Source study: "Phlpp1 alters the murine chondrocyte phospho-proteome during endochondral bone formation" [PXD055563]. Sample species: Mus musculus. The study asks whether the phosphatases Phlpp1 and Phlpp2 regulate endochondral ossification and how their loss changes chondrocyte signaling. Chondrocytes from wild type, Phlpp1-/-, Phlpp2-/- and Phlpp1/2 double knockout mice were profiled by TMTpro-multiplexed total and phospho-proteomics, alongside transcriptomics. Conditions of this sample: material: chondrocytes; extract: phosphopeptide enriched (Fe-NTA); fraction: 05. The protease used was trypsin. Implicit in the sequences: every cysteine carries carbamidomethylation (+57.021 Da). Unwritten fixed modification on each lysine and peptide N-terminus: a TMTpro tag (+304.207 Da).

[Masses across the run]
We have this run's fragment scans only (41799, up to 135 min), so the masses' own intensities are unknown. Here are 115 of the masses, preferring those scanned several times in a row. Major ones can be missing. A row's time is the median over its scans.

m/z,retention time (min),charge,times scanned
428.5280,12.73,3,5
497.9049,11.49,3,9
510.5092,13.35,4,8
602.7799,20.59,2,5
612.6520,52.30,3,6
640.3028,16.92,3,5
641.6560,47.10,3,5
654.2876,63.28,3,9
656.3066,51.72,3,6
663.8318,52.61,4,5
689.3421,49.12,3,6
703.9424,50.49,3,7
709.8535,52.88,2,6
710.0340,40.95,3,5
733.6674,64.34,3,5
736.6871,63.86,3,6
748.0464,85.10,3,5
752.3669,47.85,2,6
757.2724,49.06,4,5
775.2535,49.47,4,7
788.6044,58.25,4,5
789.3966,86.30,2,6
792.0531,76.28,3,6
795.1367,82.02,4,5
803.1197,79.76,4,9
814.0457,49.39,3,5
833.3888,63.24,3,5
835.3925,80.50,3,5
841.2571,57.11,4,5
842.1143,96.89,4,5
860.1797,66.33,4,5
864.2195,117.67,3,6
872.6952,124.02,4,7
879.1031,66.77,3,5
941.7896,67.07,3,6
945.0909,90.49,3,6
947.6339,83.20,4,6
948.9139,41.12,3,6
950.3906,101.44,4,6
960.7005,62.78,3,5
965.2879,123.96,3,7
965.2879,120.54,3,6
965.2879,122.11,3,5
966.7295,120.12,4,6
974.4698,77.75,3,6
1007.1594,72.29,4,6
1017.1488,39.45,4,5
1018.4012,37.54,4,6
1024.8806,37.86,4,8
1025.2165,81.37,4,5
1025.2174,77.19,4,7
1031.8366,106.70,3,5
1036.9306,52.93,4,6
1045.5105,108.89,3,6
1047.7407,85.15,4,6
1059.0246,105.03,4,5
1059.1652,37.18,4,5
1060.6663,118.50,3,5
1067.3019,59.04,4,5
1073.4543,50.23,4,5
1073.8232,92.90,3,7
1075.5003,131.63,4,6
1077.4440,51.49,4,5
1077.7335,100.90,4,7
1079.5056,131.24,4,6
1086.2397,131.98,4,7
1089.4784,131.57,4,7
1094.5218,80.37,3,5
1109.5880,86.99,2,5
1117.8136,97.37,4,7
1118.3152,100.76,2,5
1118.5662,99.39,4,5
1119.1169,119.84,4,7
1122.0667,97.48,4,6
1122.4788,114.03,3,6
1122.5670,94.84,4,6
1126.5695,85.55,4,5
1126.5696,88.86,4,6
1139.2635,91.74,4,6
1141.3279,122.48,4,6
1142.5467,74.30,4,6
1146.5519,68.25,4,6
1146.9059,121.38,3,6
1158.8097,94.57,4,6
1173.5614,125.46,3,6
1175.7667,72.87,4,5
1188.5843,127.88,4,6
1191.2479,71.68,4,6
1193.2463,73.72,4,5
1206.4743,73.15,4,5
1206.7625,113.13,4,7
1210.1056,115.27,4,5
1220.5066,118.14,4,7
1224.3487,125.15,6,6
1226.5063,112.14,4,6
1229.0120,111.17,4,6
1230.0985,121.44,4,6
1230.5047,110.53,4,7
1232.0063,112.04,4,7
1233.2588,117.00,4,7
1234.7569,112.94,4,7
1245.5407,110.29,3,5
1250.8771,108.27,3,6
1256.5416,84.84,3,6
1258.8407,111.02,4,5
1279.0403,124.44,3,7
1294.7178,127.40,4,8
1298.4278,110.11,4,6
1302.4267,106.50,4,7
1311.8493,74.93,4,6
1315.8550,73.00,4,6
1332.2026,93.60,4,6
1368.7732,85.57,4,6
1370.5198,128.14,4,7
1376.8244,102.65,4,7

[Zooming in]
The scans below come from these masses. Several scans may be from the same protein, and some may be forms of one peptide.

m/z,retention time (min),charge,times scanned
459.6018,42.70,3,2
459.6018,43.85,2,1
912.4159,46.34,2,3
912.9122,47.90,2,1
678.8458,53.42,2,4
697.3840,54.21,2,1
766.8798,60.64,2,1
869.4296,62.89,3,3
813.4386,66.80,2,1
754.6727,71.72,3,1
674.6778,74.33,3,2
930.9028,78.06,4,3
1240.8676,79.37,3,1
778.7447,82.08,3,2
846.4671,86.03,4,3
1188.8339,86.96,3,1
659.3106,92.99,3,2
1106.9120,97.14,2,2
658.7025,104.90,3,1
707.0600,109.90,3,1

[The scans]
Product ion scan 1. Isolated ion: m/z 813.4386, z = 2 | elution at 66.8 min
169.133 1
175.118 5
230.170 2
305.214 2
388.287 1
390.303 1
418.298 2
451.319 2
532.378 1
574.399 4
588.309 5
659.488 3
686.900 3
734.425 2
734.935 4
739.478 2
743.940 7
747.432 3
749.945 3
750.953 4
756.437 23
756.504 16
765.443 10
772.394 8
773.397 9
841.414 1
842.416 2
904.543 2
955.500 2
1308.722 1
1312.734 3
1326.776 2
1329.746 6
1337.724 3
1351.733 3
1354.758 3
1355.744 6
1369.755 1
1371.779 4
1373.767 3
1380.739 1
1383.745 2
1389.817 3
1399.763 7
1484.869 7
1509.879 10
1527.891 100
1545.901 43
Peak annotations:
| m/z | ion |
|---|---|
| 175.12 | y1 |
| 588.31 | y5 |
| 772.39 | y7 |
| 418.30 | b1 |
| 574.40 | b2 |
| 841.41 | y8-H3PO4 |
| 756.50 | b4-H3PO4 |
| 390.30 | a1 |
| 659.49 | a3 |
| 305.21 | intact tag |
Candidate sequences:
1) LRLS(ph)PSPTSQR (90%)

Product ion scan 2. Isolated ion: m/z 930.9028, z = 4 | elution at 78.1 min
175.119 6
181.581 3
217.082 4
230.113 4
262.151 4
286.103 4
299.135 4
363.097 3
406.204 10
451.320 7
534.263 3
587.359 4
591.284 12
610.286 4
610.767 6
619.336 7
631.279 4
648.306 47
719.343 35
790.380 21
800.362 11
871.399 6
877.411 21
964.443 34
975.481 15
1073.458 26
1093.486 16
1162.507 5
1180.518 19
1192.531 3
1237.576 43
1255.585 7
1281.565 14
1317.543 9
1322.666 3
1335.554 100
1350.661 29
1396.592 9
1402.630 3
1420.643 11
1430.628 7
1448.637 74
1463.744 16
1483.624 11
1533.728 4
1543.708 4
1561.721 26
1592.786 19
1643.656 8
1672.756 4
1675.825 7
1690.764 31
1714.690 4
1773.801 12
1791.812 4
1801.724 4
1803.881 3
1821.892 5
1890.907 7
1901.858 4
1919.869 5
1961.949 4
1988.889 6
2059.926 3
Peak annotations:
| m/z | ion |
|---|---|
| 175.12 | y1 |
| 262.15 | y2 |
| 406.20 | y4 |
| 534.26 | y5 |
| 591.28 | y6 |
| 648.31 | y7 |
| 719.34 | y8 |
| 790.38 | y9 |
| 877.41 | y10 |
| 964.44 | y11 |
| 1093.49 | y12 |
| 1180.52 | y13 |
| 1281.57 | y14 |
| 1396.59 | y15 |
| 1483.62 | y16 |
| 1643.66 | y17 |
| 1714.69 | y18 |
| 1801.72 | y19 |
| 800.36 | b4 |
| 871.40 | b5 |
| 1073.46 | b7 |
| 610.77 | b8²⁺ |
| 1335.55 | b9 |
| 1448.64 | b10 |
| 1561.72 | b11 |
| 1690.76 | b12 |
| 1791.81 | b13 |
| 1919.87 | b14 |
| 631.28 | y7-NH3 |
| 1162.51 | y13-H2O |
| 587.36 | b3-H3PO4 |
| 975.48 | b7-H3PO4 |
| 1237.58 | b9-H3PO4 |
| 1317.54 | b9-H2O |
| 1350.66 | b10-H3PO4 |
| 1430.63 | b10-H2O |
| 1463.74 | b11-H3PO4 |
| 1543.71 | b11-H2O |
| 1592.79 | b12-H3PO4 |
| 1672.76 | b12-H2O |
| 1773.80 | b13-H2O |
| 1821.89 | b14-H3PO4 |
| 1901.86 | b14-H2O |
| 1988.89 | b15-H2O |
| 2059.93 | b16-H2O |
| 1420.64 | a10 |
| 1533.73 | a11 |
| 217.08 | int DT |
| 230.11 | int TQ |
| 363.10 | int CSD |
Candidate sequences:
1) RGS(ph)DASDFDLLETQSACSDTSESSAAGGQGSSR (98%)

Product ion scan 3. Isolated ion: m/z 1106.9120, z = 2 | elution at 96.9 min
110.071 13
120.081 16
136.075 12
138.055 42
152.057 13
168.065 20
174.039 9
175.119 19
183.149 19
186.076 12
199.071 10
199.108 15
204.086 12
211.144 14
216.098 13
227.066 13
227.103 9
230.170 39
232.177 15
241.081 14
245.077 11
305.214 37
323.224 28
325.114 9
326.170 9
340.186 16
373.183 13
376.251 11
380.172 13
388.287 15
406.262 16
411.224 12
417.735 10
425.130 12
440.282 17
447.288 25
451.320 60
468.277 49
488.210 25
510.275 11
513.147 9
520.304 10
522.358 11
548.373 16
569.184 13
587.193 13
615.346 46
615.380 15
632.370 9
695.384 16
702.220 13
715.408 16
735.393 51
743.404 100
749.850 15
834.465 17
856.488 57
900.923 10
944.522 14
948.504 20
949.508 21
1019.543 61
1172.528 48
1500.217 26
Peak annotations:
| m/z | ion |
|---|---|
| 468.28 | b1 |
| 615.35 | b2 |
| 743.40 | b3 |
| 856.49 | b4 |
| 245.08 | y2-H2O |
| 440.28 | a1 |
| 715.41 | a3 |
| 120.08 | immonium F |
| 136.08 | immonium Y |
| 305.21 | intact tag |
Candidate sequences:
1) YFQIS(ph)QDEDGS(ph)ESED (45%)
2) YFQIS(ph)QDEDGSES(ph)ED (35%)
3) YFQISQDEDGS(ph)ES(ph)ED (10%)

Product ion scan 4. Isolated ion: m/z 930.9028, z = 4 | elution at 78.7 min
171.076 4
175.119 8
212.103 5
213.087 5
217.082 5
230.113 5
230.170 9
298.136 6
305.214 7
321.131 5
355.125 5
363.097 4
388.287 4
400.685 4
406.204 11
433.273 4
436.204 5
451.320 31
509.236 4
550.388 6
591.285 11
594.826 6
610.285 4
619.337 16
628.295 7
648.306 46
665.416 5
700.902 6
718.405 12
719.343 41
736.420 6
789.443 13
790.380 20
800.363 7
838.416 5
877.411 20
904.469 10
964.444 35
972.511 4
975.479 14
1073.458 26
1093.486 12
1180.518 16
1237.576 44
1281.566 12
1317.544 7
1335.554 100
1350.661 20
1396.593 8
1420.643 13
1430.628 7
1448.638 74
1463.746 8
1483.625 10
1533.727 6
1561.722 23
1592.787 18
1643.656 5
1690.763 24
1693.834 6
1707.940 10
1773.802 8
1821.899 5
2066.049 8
Same precursor as scan 2. The peaks in common include scan 2's y10, y11, y12, y13, y14, y15, y16 and y17.
Peak annotations:
| m/z | ion |
|---|---|
| 175.12 | y1 |
| 406.20 | y4 |
| 591.29 | y6 |
| 648.31 | y7 |
| 719.34 | y8 |
| 790.38 | y9 |
| 877.41 | y10 |
| 964.44 | y11 |
| 1093.49 | y12 |
| 1180.52 | y13 |
| 1281.57 | y14 |
| 1396.59 | y15 |
| 1483.63 | y16 |
| 1643.66 | y17 |
| 800.36 | b4 |
| 400.69 | b4²⁺ |
| 436.20 | b5²⁺ |
| 1073.46 | b7 |
| 1335.55 | b9 |
| 1448.64 | b10 |
| 1561.72 | b11 |
| 1690.76 | b12 |
| 975.48 | b7-H3PO4 |
| 1237.58 | b9-H3PO4 |
| 1317.54 | b9-H2O |
| 1350.66 | b10-H3PO4 |
| 1430.63 | b10-H2O |
| 1463.75 | b11-H3PO4 |
| 1592.79 | b12-H3PO4 |
| 1693.83 | b13-H3PO4 |
| 1773.80 | b13-H2O |
| 1821.90 | b14-H3PO4 |
| 1420.64 | a10 |
| 1533.73 | a11 |
| 212.10 | int TQ-H2O |
| 217.08 | int DT |
| 230.11 | int TQ |
| 363.10 | int CSD |
| 305.21 | intact tag |
Candidate sequences:
1) RGS(ph)DASDFDLLETQSACSDTSESSAAGGQGSSR (98%)

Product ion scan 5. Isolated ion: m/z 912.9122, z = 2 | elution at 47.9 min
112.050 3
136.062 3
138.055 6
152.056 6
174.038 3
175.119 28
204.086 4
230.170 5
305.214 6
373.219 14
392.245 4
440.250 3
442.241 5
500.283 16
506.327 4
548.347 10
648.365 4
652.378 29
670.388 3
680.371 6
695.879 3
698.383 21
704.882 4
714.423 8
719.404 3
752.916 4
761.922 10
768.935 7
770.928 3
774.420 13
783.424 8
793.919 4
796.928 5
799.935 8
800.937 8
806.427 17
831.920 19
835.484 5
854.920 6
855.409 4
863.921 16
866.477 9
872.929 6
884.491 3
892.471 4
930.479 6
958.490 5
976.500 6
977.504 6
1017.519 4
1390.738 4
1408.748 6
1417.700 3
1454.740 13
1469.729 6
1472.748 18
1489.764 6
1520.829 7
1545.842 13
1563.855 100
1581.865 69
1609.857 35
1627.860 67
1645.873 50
Peak annotations:
| m/z | ion |
|---|---|
| 175.12 | y1 |
| 373.22 | y3 |
| 392.25 | b1 |
| 648.37 | b4 |
| 719.40 | b5 |
| 806.43 | b6 |
| 442.24 | y4-H3PO4 |
| 652.38 | y6-H3PO4 |
| 976.50 | b8-H3PO4 |
| 305.21 | intact tag |
| 977.50 | b8-H3PO4 13C |
Candidate sequences:
1) SGAQASST(ph)PLS(ph)PTR with an M+1 precursor (40%)
2) SGAQASS(ph)TPLS(ph)PTR with an M+1 precursor (10%)

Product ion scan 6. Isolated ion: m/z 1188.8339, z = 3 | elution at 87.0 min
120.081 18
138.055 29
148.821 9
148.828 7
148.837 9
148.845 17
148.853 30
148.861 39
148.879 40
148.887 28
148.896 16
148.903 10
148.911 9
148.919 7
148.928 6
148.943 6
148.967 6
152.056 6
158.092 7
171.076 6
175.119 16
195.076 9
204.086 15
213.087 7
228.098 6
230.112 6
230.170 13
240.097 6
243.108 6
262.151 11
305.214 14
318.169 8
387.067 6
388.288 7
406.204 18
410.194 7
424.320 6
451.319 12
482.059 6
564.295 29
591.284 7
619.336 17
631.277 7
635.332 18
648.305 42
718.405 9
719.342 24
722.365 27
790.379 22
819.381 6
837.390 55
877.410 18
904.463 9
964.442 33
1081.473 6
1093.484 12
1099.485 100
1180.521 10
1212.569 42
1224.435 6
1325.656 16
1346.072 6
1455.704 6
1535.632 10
Peak annotations:
| m/z | ion |
|---|---|
| 175.12 | y1 |
| 262.15 | y2 |
| 406.20 | y4 |
| 591.28 | y6 |
| 648.31 | y7 |
| 719.34 | y8 |
| 790.38 | y9 |
| 877.41 | y10 |
| 964.44 | y11 |
| 1093.48 | y12 |
| 1180.52 | y13 |
| 564.30 | b3 |
| 635.33 | b4 |
| 722.37 | b5 |
| 837.39 | b6 |
| 1099.49 | b8 |
| 1212.57 | b9 |
| 1325.66 | b10 |
| 158.09 | y1-NH3 |
| 631.28 | y7-NH3 |
| 819.38 | b6-H2O |
| 1081.47 | b8-H2O |
| 230.11 | int TQ |
| 243.11 | int GGQ |
| 120.08 | immonium F |
| 305.21 | intact tag |
Candidate sequences:
1) GSDASDFDLLETQSACS(ph)DTSESSAAGGQGSSR (35%)
2) GSDASDFDLLETQS(ph)ACSDTSESSAAGGQGSSR (25%)
3) GSDASDFDLLETQSACSDT(ph)SESSAAGGQGSSR (20%)
4) GSDASDFDLLET(ph)QSACSDTSESSAAGGQGSSR (20%)

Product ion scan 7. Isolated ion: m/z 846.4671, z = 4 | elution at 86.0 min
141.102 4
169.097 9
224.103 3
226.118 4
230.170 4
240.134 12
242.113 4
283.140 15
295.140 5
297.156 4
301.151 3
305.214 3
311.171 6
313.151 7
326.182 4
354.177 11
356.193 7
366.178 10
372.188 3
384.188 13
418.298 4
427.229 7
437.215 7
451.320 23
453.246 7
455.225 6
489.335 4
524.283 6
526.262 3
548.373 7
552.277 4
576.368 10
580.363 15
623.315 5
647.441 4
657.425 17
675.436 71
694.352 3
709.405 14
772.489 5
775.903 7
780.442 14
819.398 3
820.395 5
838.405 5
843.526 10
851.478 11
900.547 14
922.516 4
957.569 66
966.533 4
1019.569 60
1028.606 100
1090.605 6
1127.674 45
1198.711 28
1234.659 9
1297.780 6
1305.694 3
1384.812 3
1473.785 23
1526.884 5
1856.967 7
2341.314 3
Peak annotations:
| m/z | ion |
|---|---|
| 451.32 | y1 |
| 580.36 | y2 |
| 709.41 | y3 |
| 780.44 | y4 |
| 851.48 | y5 |
| 922.52 | y6 |
| 1019.57 | y7 |
| 1090.61 | y8 |
| 1234.66 | y10 |
| 1305.69 | y11 |
| 1473.79 | y13 |
| 1856.97 | y18 |
| 418.30 | b1 |
| 489.34 | b2 |
| 576.37 | b3 |
| 675.44 | b4 |
| 772.49 | b5 |
| 843.53 | b6 |
| 900.55 | b7 |
| 957.57 | b8 |
| 1028.61 | b9 |
| 1127.67 | b10 |
| 1198.71 | b11 |
| 1297.78 | b12 |
| 1384.81 | b13 |
| 1526.88 | b15 |
| 453.25 | y6-NH3²⁺ |
| 657.43 | b4-H2O |
| 548.37 | a3 |
| 647.44 | a4 |
| 141.10 | int PA-CO |
| 169.10 | int PA |
| 224.10 | int PGS-H2O |
| 226.12 | int PAG |
| 240.13 | int AAP |
| 242.11 | int PGS |
| 283.14 | int PAGG |
| 297.16 | int AAPG |
| 311.17 | int AAPA |
| 313.15 | int APGS |
| 354.18 | int PAGGA |
| 384.19 | int PGSAA |
| 455.23 | int PAAGSA |
| 305.21 | intact tag |
Candidate sequences:
1) LASVPAGGAVAVSAAPGSAAPAAGSAPAAAEEK (99%)

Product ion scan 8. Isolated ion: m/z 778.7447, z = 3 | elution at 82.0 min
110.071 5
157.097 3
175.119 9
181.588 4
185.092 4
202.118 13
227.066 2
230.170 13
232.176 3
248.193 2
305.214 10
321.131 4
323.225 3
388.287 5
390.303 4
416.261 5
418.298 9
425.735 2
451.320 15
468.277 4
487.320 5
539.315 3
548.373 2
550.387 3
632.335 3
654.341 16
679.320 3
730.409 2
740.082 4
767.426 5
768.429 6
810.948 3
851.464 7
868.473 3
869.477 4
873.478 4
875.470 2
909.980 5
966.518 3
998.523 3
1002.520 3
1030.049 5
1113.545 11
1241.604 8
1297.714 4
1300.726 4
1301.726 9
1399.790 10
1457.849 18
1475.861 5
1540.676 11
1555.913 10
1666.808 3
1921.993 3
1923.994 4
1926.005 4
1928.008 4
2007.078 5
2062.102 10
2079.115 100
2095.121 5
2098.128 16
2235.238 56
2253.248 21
Peak annotations:
| m/z | ion |
|---|---|
| 175.12 | y1 |
| 416.26 | y3 |
| 632.34 | y5 |
| 873.48 | y7 |
| 1002.52 | y8 |
| 810.95 | y11²⁺ |
| 875.47 | y12²⁺ |
| 418.30 | b1 |
| 909.98 | y13-H3PO4²⁺ |
| 487.32 | b2-H3PO4 |
| 390.30 | a1 |
| 305.21 | intact tag |
Candidate sequences:
1) LS(ph)EGEKEQISEQLR (90%)

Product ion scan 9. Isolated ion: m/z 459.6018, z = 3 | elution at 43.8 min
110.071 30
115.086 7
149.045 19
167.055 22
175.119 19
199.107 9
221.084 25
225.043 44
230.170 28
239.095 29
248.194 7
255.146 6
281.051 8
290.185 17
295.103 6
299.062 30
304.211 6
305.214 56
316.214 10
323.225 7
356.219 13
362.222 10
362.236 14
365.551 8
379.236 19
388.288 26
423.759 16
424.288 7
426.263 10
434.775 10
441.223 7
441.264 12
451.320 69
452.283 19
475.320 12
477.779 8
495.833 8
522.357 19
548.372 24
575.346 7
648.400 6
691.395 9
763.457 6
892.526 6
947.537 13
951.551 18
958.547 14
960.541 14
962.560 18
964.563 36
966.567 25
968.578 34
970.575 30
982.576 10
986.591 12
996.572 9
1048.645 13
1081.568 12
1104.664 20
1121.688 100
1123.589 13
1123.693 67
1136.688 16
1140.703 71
Peak annotations:
| m/z | ion |
|---|---|
| 451.32 | y1 |
| 522.36 | y2 |
| 362.24 | b1 |
| 475.32 | b2 |
| 316.21 | b3²⁺ |
| 648.40 | y4-H3PO4 |
| 379.24 | b5-H3PO4²⁺ |
| 305.21 | intact tag |
Candidate sequences:
1) GLRGS(ph)AK (90%)

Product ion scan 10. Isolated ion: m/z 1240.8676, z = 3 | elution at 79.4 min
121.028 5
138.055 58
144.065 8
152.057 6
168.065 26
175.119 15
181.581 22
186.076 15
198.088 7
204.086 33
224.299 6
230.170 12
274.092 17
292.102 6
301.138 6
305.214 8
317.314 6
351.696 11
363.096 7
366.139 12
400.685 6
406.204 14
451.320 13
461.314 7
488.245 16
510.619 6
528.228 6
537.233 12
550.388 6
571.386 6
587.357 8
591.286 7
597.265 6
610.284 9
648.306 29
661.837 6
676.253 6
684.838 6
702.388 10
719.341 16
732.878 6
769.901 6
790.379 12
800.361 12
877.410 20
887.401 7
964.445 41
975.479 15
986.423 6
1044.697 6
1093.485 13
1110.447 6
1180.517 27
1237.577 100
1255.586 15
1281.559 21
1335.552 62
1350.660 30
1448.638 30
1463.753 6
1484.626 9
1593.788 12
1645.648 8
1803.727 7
Same neutral mass as scan 2, in a different charge state. The peaks in common include that scan's y7, y8, y9, y10, y11, y12, y13 and y14.
Peak annotations:
| m/z | ion |
|---|---|
| 175.12 | y1 |
| 406.20 | y4 |
| 591.29 | y6 |
| 648.31 | y7 |
| 719.34 | y8 |
| 790.38 | y9 |
| 877.41 | y10 |
| 964.45 | y11 |
| 1093.49 | y12 |
| 1180.52 | y13 |
| 1281.56 | y14 |
| 461.31 | b1 |
| 800.36 | b4 |
| 400.69 | b4²⁺ |
| 537.23 | b7²⁺ |
| 1335.55 | b9 |
| 1448.64 | b10 |
| 587.36 | b3-H3PO4 |
| 702.39 | b4-H3PO4 |
| 351.70 | b4-H3PO4²⁺ |
| 975.48 | b7-H3PO4 |
| 488.25 | b7-H3PO4²⁺ |
| 528.23 | b7-H2O²⁺ |
| 1237.58 | b9-H3PO4 |
| 1350.66 | b10-H3PO4 |
| 1463.75 | b11-H3PO4 |
| 887.40 | b13-H2O²⁺ |
| 363.10 | int CSD |
| 305.21 | intact tag |
Candidate sequences:
1) RGS(ph)DASDFDLLETQSACSDTSESSAAGGQGSSR (99%)

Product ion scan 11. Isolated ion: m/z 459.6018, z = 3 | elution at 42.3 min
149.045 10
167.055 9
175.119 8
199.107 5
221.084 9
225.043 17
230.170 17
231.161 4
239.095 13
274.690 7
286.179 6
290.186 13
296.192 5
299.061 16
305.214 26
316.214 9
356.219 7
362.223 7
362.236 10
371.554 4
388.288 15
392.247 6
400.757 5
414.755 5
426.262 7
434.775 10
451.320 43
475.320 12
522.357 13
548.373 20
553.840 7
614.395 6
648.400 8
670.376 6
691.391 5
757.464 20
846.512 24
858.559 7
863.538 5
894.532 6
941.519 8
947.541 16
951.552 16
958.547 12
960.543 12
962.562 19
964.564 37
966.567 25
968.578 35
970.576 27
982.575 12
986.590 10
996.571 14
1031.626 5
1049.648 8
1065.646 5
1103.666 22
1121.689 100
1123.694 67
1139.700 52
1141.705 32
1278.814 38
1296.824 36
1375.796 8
The same precursor as scan 9, but 2 min earlier. Shared peaks include scan 9's b1, b2, b3²⁺, y1 and y2.
Peak annotations:
| m/z | ion |
|---|---|
| 451.32 | y1 |
| 522.36 | y2 |
| 362.24 | b1 |
| 475.32 | b2 |
| 316.21 | b3²⁺ |
| 296.19 | y3-H3PO4²⁺ |
| 648.40 | y4-H3PO4 |
| 614.40 | b3-NH3 |
| 757.46 | b5-H3PO4 |
| 414.76 | b6-H3PO4²⁺ |
| 305.21 | intact tag |
Candidate sequences:
1) GLRGS(ph)AK (90%)

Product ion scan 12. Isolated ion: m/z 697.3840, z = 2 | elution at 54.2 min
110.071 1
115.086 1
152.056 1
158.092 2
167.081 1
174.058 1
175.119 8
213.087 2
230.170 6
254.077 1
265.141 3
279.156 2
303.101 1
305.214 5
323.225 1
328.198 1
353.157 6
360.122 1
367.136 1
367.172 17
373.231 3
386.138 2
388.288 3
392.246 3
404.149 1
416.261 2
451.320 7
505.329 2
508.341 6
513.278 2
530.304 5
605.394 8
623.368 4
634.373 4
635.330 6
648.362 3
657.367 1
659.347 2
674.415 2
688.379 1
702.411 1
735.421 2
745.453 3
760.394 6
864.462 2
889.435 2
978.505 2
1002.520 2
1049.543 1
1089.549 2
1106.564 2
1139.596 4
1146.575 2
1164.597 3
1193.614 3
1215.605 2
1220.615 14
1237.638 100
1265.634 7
Peak annotations:
| m/z | ion |
|---|---|
| 175.12 | y1 |
| 416.26 | y4 |
| 530.30 | y5 |
| 659.35 | y6 |
| 760.39 | y7 |
| 889.44 | y8 |
| 1002.52 | y9 |
| 392.25 | b1 |
| 505.33 | b2 |
| 634.37 | b3 |
| 735.42 | b4 |
| 864.46 | b5 |
| 978.51 | b6 |
| 1049.54 | b7 |
| 1106.56 | b8 |
| 158.09 | y1-NH3 |
| 328.20 | y3-NH3 |
| 513.28 | y5-NH3 |
| 688.38 | precursor-H2O²⁺ |
| 305.21 | intact tag |
Candidate sequences:
1) SLETENAGLR (99%)

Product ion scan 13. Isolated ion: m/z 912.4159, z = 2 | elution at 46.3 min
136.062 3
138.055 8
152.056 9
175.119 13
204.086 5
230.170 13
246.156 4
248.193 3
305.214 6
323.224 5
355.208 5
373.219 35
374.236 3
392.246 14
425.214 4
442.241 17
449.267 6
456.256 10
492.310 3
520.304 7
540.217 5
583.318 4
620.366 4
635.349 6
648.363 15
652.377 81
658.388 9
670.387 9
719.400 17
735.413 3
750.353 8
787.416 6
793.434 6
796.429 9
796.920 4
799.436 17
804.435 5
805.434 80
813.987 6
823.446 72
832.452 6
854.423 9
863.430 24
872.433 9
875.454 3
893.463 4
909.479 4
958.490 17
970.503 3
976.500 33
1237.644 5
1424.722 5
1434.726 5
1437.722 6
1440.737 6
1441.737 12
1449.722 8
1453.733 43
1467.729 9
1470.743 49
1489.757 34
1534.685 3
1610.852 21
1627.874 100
Peak annotations:
| m/z | ion |
|---|---|
| 175.12 | y1 |
| 373.22 | y3 |
| 540.22 | y4 |
| 750.35 | y6 |
| 392.25 | b1 |
| 449.27 | b2 |
| 520.30 | b3 |
| 648.36 | b4 |
| 719.40 | b5 |
| 893.46 | b7 |
| 355.21 | y3-H2O |
| 442.24 | y4-H3PO4 |
| 652.38 | y6-H3PO4 |
| 875.45 | b7-H2O |
| 976.50 | b8-H3PO4 |
| 492.31 | a3 |
| 620.37 | a4 |
| 863.43 | precursor-H3PO4²⁺ |
| 305.21 | intact tag |
Candidate sequences:
1) SGAQASST(ph)PLS(ph)PTR (90%)
2) SGAQAS(ph)STPLS(ph)PTR (5%)

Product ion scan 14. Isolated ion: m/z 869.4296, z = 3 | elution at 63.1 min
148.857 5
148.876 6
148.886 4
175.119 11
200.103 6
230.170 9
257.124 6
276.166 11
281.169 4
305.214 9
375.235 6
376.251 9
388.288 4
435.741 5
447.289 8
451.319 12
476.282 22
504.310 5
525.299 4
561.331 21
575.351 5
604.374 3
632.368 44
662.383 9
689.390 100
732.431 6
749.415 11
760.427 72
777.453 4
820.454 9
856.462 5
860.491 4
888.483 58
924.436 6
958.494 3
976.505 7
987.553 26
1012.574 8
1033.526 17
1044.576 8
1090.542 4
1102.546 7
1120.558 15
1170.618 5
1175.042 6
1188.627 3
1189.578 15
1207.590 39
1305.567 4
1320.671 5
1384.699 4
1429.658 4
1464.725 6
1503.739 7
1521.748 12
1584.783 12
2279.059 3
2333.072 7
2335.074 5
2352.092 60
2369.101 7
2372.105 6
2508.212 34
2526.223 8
Peak annotations:
| m/z | ion |
|---|---|
| 175.12 | y1 |
| 276.17 | y2 |
| 375.24 | y3 |
| 476.28 | y4 |
| 575.35 | y5 |
| 662.38 | y6 |
| 749.42 | y7 |
| 820.45 | y8 |
| 1305.57 | y13 |
| 376.25 | b1 |
| 447.29 | b2 |
| 504.31 | b3 |
| 561.33 | b4 |
| 632.37 | b5 |
| 689.39 | b6 |
| 760.43 | b7 |
| 888.48 | b8 |
| 987.55 | b9 |
| 1044.58 | b10 |
| 1188.63 | b12 |
| 976.51 | y10-H3PO4 |
| 1033.53 | y11-H3PO4 |
| 1120.56 | y12-H3PO4 |
| 1207.59 | y13-H3PO4 |
| 1320.67 | y14-H3PO4 |
| 1464.73 | y16-H3PO4 |
| 1521.75 | y17-H3PO4 |
| 1170.62 | b12-H2O |
| 604.37 | a5 |
| 732.43 | a7 |
| 860.49 | a8 |
| 200.10 | int AQ |
| 257.12 | int GAQ |
| 305.21 | intact tag |
Candidate sequences:
1) AAGGAGAQVGGSISSGSS(ph)ASSVTVTR (60%)
2) AAGGAGAQVGGSISSGS(ph)SASSVTVTR (40%)

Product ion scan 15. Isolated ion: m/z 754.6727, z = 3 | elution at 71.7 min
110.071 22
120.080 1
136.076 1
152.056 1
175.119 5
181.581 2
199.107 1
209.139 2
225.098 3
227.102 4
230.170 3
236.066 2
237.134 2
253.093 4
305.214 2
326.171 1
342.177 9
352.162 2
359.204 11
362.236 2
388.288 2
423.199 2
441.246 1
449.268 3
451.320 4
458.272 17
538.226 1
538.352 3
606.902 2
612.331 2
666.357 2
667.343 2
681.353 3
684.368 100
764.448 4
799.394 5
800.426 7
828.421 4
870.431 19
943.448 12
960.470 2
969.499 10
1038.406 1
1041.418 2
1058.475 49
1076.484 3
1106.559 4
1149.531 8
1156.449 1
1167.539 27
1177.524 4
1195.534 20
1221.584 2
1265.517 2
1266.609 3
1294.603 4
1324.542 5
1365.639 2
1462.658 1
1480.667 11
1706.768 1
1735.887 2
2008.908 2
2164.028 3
Peak annotations:
| m/z | ion |
|---|---|
| 175.12 | y1 |
| 359.20 | y3 |
| 458.27 | y4 |
| 684.37 | y6 |
| 799.39 | y7 |
| 870.43 | y8 |
| 969.50 | y9 |
| 1106.56 | y10 |
| 1221.58 | y11 |
| 362.24 | b1 |
| 449.27 | b2 |
| 612.33 | b3 |
| 1041.42 | b6 |
| 1156.45 | b7 |
| 342.18 | y3-NH3 |
| 441.25 | y4-NH3 |
| 666.36 | y6-H2O |
| 667.34 | y6-NH3 |
| 681.35 | b4-H3PO4 |
| 828.42 | b5-H3PO4 |
| 943.45 | b6-H3PO4 |
| 1058.48 | b7-H3PO4 |
| 1195.53 | b8-H3PO4 |
| 1294.60 | b9-H3PO4 |
| 1365.64 | b10-H3PO4 |
| 1480.67 | b11-H3PO4 |
| 1706.77 | b13-H3PO4 |
| 199.11 | int PE-CO |
| 209.14 | int HV-CO |
| 225.10 | int DH-CO |
| 227.10 | int PE |
| 237.13 | int HV |
| 253.09 | int DH |
| 326.17 | int PEV |
| 352.16 | int DHV |
| 423.20 | int DHVA |
| 110.07 | immonium H |
| 120.08 | immonium F |
| 136.08 | immonium Y |
| 305.21 | intact tag |
Candidate sequences:
1) GSYS(ph)FDDHVADPEVPSR (99%)

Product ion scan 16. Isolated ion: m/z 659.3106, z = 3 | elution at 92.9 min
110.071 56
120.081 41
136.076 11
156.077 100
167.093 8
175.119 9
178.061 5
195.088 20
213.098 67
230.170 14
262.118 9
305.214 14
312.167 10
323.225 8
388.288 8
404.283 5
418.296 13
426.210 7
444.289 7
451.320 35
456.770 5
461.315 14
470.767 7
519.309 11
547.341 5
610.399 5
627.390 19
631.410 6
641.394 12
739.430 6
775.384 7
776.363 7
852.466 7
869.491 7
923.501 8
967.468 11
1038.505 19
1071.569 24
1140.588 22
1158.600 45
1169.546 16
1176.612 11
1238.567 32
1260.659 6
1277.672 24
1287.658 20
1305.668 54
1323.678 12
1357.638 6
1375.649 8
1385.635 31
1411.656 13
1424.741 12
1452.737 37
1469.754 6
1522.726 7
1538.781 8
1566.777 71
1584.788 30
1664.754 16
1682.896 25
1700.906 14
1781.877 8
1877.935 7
Peak annotations:
| m/z | ion |
|---|---|
| 156.08 | y1 |
| 213.10 | y2 |
| 312.17 | y3 |
| 426.21 | y4 |
| 461.32 | b1 |
| 967.47 | b5 |
| 1038.51 | b6 |
| 1169.55 | b7 |
| 1664.75 | b11 |
| 195.09 | y2-H2O |
| 627.39 | b3-H3PO4 |
| 869.49 | b5-H3PO4 |
| 470.77 | b6-H3PO4²⁺ |
| 1071.57 | b7-H3PO4 |
| 1158.60 | b8-H3PO4 |
| 1238.57 | b8-H2O |
| 1305.67 | b9-H3PO4 |
| 1385.64 | b9-H2O |
| 1452.74 | b10-H3PO4 |
| 1566.78 | b11-H3PO4 |
| 262.12 | int FN |
| 110.07 | immonium H |
| 120.08 | immonium F |
| 305.21 | intact tag |
Candidate sequences:
1) RPS(ph)QNAMSFFNVGH (99%)

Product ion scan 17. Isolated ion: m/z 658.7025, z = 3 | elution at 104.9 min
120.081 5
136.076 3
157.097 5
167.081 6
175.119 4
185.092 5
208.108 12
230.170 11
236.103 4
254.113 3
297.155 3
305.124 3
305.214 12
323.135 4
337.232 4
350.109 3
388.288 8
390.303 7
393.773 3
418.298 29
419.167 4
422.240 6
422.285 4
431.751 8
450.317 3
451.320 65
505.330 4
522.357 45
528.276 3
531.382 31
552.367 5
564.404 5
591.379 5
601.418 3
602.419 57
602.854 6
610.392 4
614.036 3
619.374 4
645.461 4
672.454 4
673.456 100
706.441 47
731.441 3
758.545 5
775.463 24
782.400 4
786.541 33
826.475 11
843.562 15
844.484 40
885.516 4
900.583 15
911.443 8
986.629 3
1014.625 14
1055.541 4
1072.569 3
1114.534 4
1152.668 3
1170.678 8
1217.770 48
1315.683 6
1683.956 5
Peak annotations:
| m/z | ion |
|---|---|
| 451.32 | y1 |
| 522.36 | y2 |
| 706.44 | y4 |
| 418.30 | b1 |
| 531.38 | b2 |
| 602.42 | b3 |
| 673.46 | b4 |
| 786.54 | b5 |
| 843.56 | b6 |
| 900.58 | b7 |
| 1014.63 | b8 |
| 505.33 | y2-NH3 |
| 591.38 | y3-H2O |
| 775.46 | y5-H3PO4 |
| 431.75 | y6-H3PO4²⁺ |
| 1170.68 | b10-H3PO4 |
| 390.30 | a1 |
| 645.46 | a4 |
| 758.55 | a5 |
| 986.63 | a8 |
| 157.10 | int PS-CO |
| 167.08 | int PS-H2O |
| 185.09 | int PS |
| 305.21 | intact tag |
Candidate sequences:
1) LLAALGGNSS(ph)PSAK (98%)

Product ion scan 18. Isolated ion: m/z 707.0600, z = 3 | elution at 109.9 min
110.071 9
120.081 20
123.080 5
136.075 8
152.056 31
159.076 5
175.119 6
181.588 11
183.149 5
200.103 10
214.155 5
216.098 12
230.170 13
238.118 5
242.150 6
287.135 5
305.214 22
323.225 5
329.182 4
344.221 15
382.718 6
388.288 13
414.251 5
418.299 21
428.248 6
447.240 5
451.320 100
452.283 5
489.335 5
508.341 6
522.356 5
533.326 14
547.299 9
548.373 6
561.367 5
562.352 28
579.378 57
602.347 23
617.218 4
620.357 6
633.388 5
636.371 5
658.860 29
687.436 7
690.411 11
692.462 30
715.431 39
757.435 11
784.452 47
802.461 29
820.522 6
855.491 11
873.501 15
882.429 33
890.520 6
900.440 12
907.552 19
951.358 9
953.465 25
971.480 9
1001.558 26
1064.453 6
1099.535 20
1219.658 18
Peak annotations:
| m/z | ion |
|---|---|
| 451.32 | y1 |
| 579.38 | y2 |
| 692.46 | y3 |
| 820.52 | y4 |
| 907.55 | y5 |
| 418.30 | b1 |
| 533.33 | b2 |
| 900.44 | b5 |
| 971.48 | b6 |
| 1099.54 | b7 |
| 561.37 | y2-H2O |
| 562.35 | y2-NH3 |
| 890.52 | y5-NH3 |
| 602.35 | b3-H3PO4 |
| 715.43 | b4-H3PO4 |
| 802.46 | b5-H3PO4 |
| 882.43 | b5-H2O |
| 873.50 | b6-H3PO4 |
| 953.47 | b6-H2O |
| 1001.56 | b7-H3PO4 |
| 159.08 | int SA |
| 200.10 | int AQ |
| 214.16 | int QL-CO |
| 216.10 | int SQ |
| 242.15 | int QL |
| 287.14 | int SAQ |
| 329.18 | int QLS |
| 305.21 | intact tag |
Candidate sequences:
1) IDS(ph)LSAQLSQLQK (98%)

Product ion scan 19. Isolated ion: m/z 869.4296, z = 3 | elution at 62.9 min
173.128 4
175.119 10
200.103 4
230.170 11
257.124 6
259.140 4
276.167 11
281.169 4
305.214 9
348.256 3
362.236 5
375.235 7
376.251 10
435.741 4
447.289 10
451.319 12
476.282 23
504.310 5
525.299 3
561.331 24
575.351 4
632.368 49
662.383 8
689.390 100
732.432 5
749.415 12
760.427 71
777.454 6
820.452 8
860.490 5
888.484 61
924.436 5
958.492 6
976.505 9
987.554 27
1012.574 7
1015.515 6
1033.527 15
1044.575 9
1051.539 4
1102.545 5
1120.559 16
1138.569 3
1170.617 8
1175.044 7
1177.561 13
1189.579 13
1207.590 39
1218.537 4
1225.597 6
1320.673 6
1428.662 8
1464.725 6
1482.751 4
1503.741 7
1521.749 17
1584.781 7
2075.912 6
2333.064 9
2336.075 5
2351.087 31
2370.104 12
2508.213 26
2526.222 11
Peak annotations:
| m/z | ion |
|---|---|
| 175.12 | y1 |
| 276.17 | y2 |
| 375.24 | y3 |
| 476.28 | y4 |
| 575.35 | y5 |
| 662.38 | y6 |
| 749.42 | y7 |
| 820.45 | y8 |
| 1218.54 | y12 |
| 376.25 | b1 |
| 447.29 | b2 |
| 504.31 | b3 |
| 561.33 | b4 |
| 632.37 | b5 |
| 689.39 | b6 |
| 760.43 | b7 |
| 888.48 | b8 |
| 987.55 | b9 |
| 1044.58 | b10 |
| 259.14 | y2-NH3 |
| 976.51 | y10-H3PO4 |
| 1033.53 | y11-H3PO4 |
| 1120.56 | y12-H3PO4 |
| 1207.59 | y13-H3PO4 |
| 1320.67 | y14-H3PO4 |
| 1464.73 | y16-H3PO4 |
| 1521.75 | y17-H3PO4 |
| 1170.62 | b12-H2O |
| 348.26 | a1 |
| 732.43 | a7 |
| 860.49 | a8 |
| 200.10 | int AQ |
| 257.12 | int GAQ |
| 305.21 | intact tag |
Candidate sequences:
1) AAGGAGAQVGGSISSGSS(ph)ASSVTVTR (50%)
2) AAGGAGAQVGGSISSGS(ph)SASSVTVTR (30%)
3) AAGGAGAQVGGSISS(ph)GSSASSVTVTR (15%)

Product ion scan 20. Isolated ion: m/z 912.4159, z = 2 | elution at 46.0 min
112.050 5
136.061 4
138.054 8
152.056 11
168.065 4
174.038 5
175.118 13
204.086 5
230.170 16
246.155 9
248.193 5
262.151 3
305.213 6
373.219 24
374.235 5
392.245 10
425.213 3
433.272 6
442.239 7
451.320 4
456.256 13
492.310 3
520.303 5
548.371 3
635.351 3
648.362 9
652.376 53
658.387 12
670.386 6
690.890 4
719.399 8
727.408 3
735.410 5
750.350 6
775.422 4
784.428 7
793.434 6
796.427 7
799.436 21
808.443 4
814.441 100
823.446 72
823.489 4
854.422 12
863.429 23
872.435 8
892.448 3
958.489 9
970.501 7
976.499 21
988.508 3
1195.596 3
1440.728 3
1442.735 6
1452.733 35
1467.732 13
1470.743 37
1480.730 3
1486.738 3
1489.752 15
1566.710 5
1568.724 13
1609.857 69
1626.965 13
Peak annotations:
| m/z | ion |
|---|---|
| 175.12 | y1 |
| 373.22 | y3 |
| 750.35 | y6 |
| 392.25 | b1 |
| 520.30 | b3 |
| 648.36 | b4 |
| 719.40 | b5 |
| 442.24 | y4-H3PO4 |
| 652.38 | y6-H3PO4 |
| 976.50 | b8-H3PO4 |
| 492.31 | a3 |
| 863.43 | precursor-H3PO4²⁺ |
| 305.21 | intact tag |
Candidate sequences:
1) SGAQAS(ph)STPLS(ph)PTR (40%)
2) SGAQASST(ph)PLS(ph)PTR (35%)
3) SGAQASS(ph)TPLS(ph)PTR (20%)

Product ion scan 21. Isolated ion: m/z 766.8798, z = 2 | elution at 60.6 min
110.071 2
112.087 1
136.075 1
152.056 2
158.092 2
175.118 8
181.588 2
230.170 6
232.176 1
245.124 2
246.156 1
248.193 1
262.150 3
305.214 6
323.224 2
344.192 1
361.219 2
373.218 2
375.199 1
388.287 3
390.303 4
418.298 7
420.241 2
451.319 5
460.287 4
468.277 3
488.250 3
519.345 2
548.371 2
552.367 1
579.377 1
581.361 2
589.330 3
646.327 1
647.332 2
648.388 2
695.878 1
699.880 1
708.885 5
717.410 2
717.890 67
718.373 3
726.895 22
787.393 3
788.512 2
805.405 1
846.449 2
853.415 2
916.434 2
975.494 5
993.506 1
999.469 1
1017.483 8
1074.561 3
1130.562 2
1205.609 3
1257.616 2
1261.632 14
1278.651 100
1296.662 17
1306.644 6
Peak annotations:
| m/z | ion |
|---|---|
| 175.12 | y1 |
| 262.15 | y2 |
| 361.22 | y3 |
| 460.29 | y4 |
| 589.33 | y5 |
| 718.37 | y6 |
| 418.30 | b1 |
| 519.35 | b2 |
| 648.39 | b3 |
| 158.09 | y1-NH3 |
| 245.12 | y2-NH3 |
| 344.19 | y3-NH3 |
| 787.39 | y7-H3PO4 |
| 916.43 | y8-H3PO4 |
| 1017.48 | y9-H3PO4 |
| 717.41 | b4-H3PO4 |
| 846.45 | b5-H3PO4 |
| 975.49 | b6-H3PO4 |
| 1074.56 | b7-H3PO4 |
| 390.30 | a1 |
| 717.89 | precursor-H3PO4²⁺ |
| 112.09 | immonium R-NH3 |
| 305.21 | intact tag |
Candidate sequences:
1) ITES(ph)EEVVSR (99%)

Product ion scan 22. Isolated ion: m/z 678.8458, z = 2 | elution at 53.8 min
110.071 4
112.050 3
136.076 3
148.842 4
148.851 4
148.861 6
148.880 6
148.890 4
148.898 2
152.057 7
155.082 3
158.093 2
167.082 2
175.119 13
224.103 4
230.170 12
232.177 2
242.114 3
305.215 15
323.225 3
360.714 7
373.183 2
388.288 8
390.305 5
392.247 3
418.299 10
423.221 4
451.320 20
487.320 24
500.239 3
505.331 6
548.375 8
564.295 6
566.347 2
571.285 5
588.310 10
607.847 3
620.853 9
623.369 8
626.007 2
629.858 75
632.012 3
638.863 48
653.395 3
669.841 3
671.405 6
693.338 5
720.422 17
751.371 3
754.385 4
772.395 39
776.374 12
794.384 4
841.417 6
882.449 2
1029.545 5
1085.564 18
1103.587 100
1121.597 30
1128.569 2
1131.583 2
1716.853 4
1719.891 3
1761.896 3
Relative to scan 1, this peptide measures about 269.19 Da lighter. The peaks in common include that scan's b1, y1, y5 and y7.
Peak annotations:
| m/z | ion |
|---|---|
| 175.12 | y1 |
| 588.31 | y5 |
| 772.40 | y7 |
| 418.30 | b1 |
| 158.09 | y1-NH3 |
| 373.18 | y3-NH3 |
| 571.29 | y5-NH3 |
| 754.39 | y7-H2O |
| 841.42 | y8-H3PO4 |
| 487.32 | b2-H3PO4 |
| 671.41 | b4-H3PO4 |
| 751.37 | b4-H2O |
| 390.31 | a1 |
| 629.86 | precursor-H3PO4²⁺ |
| 669.84 | precursor-H2O²⁺ |
| 305.22 | intact tag |
Candidate sequences:
1) LS(ph)PSPTSQR (98%)

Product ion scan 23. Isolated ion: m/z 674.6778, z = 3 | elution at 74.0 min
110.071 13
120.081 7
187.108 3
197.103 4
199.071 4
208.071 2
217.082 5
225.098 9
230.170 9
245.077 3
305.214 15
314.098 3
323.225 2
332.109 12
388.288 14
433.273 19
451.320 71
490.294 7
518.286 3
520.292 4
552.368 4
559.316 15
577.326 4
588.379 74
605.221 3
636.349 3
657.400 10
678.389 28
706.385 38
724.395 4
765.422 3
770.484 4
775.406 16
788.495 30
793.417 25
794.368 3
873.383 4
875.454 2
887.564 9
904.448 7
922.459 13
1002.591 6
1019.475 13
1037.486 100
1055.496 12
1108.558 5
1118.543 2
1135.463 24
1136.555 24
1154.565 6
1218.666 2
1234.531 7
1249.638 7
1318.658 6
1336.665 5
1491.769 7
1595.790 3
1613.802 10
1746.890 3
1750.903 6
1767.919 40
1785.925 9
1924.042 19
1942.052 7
Peak annotations:
| m/z | ion |
|---|---|
| 451.32 | y1 |
| 588.38 | y2 |
| 788.50 | y4 |
| 887.56 | y5 |
| 1002.59 | y6 |
| 1218.67 | y8 |
| 433.27 | b1 |
| 490.29 | b2 |
| 1135.46 | b7 |
| 1234.53 | b8 |
| 657.40 | y3-H2O |
| 770.48 | y4-H2O |
| 1491.77 | y11-H3PO4 |
| 559.32 | b3-H3PO4 |
| 706.39 | b4-H3PO4 |
| 793.42 | b5-H3PO4 |
| 873.38 | b5-H2O |
| 922.46 | b6-H3PO4 |
| 1037.49 | b7-H3PO4 |
| 1136.56 | b8-H3PO4 |
| 1249.64 | b9-H3PO4 |
| 1336.67 | b10-H3PO4 |
| 197.10 | int SH-CO |
| 199.07 | int SE-H2O |
| 217.08 | int SE |
| 225.10 | int SH |
| 245.08 | int ED |
| 314.10 | int SED-H2O |
| 332.11 | int SED |
| 110.07 | immonium H |
| 120.08 | immonium F |
| 305.21 | intact tag |
Candidate sequences:
1) QGS(ph)FSEDVISHK (55%)
2) QGSFS(ph)EDVISHK (45%)

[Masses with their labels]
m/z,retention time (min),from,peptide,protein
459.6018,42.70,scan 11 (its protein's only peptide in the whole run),GLRGS(ph)AK,Cops7a (rests on one peptide)
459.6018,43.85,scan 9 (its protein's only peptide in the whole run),GLRGS(ph)AK,Cops7a (rests on one peptide)
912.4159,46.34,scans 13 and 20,SGAQASST(ph)PLS(ph)PTR (site uncertain),Lmna
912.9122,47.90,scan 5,SGAQASST(ph)PLS(ph)PTR with an M+1 precursor (only a guess),"Lmna, if the peptide is right"
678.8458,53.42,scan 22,LS(ph)PSPTSQR,Lmna
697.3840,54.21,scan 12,SLETENAGLR,Lmna
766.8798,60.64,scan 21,ITES(ph)EEVVSR,Lmna
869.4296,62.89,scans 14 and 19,AAGGAGAQVGGSISSGSS(ph)ASSVTVTR (site uncertain),Lmna
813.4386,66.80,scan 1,LRLS(ph)PSPTSQR,Lmna
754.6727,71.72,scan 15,GSYS(ph)FDDHVADPEVPSR,Hivep3
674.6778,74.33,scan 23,QGS(ph)FSEDVISHK (site uncertain),Macf1
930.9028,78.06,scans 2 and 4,RGS(ph)DASDFDLLETQSACSDTSESSAAGGQGSSR,Macf1
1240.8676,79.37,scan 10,RGS(ph)DASDFDLLETQSACSDTSESSAAGGQGSSR,Macf1
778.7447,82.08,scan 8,LS(ph)EGEKEQISEQLR,Macf1
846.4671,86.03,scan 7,LASVPAGGAVAVSAAPGSAAPAAGSAPAAAEEK,Rplp2
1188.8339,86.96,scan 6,GSDASDFDLLETQSACS(ph)DTSESSAAGGQGSSR (site uncertain),Macf1
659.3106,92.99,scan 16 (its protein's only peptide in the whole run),RPS(ph)QNAMSFFNVGH,Osbpl11 (rests on one peptide)
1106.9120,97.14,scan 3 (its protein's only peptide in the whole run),YFQIS(ph)QDEDGS(ph)ESED (site uncertain),Rpl22l1 (rests on one peptide)
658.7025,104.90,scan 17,LLAALGGNSS(ph)PSAK,Rplp2
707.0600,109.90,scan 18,IDS(ph)LSAQLSQLQK,Lmna

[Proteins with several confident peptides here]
- Scans 1, 12, 13, 14, 18, 19, 20, 21 and 22: 7 peptides of Prelamin-A/C (Lmna, P48678). These scans cover residues 12-25, 51-60, 63-72, 299-311, 387-397 and 600-625 of its 665 residues. Scan 5 may belong here too.
- Scans 2, 4, 6, 8, 10 and 23: 4 peptides of Microtubule-actin cross-linking factor 1, isoforms 1/2/3/4 (Macf1, Q9QXZ0). These scans cover residues 1499-1512, 3887-3898 and 7294-7326 of its 7354 residues.
- Scans 7 and 17: 2 peptides of Large ribosomal subunit protein P2 (Rplp2, P99027). These scans cover residues 8-21 and 62-94 of its 115 residues.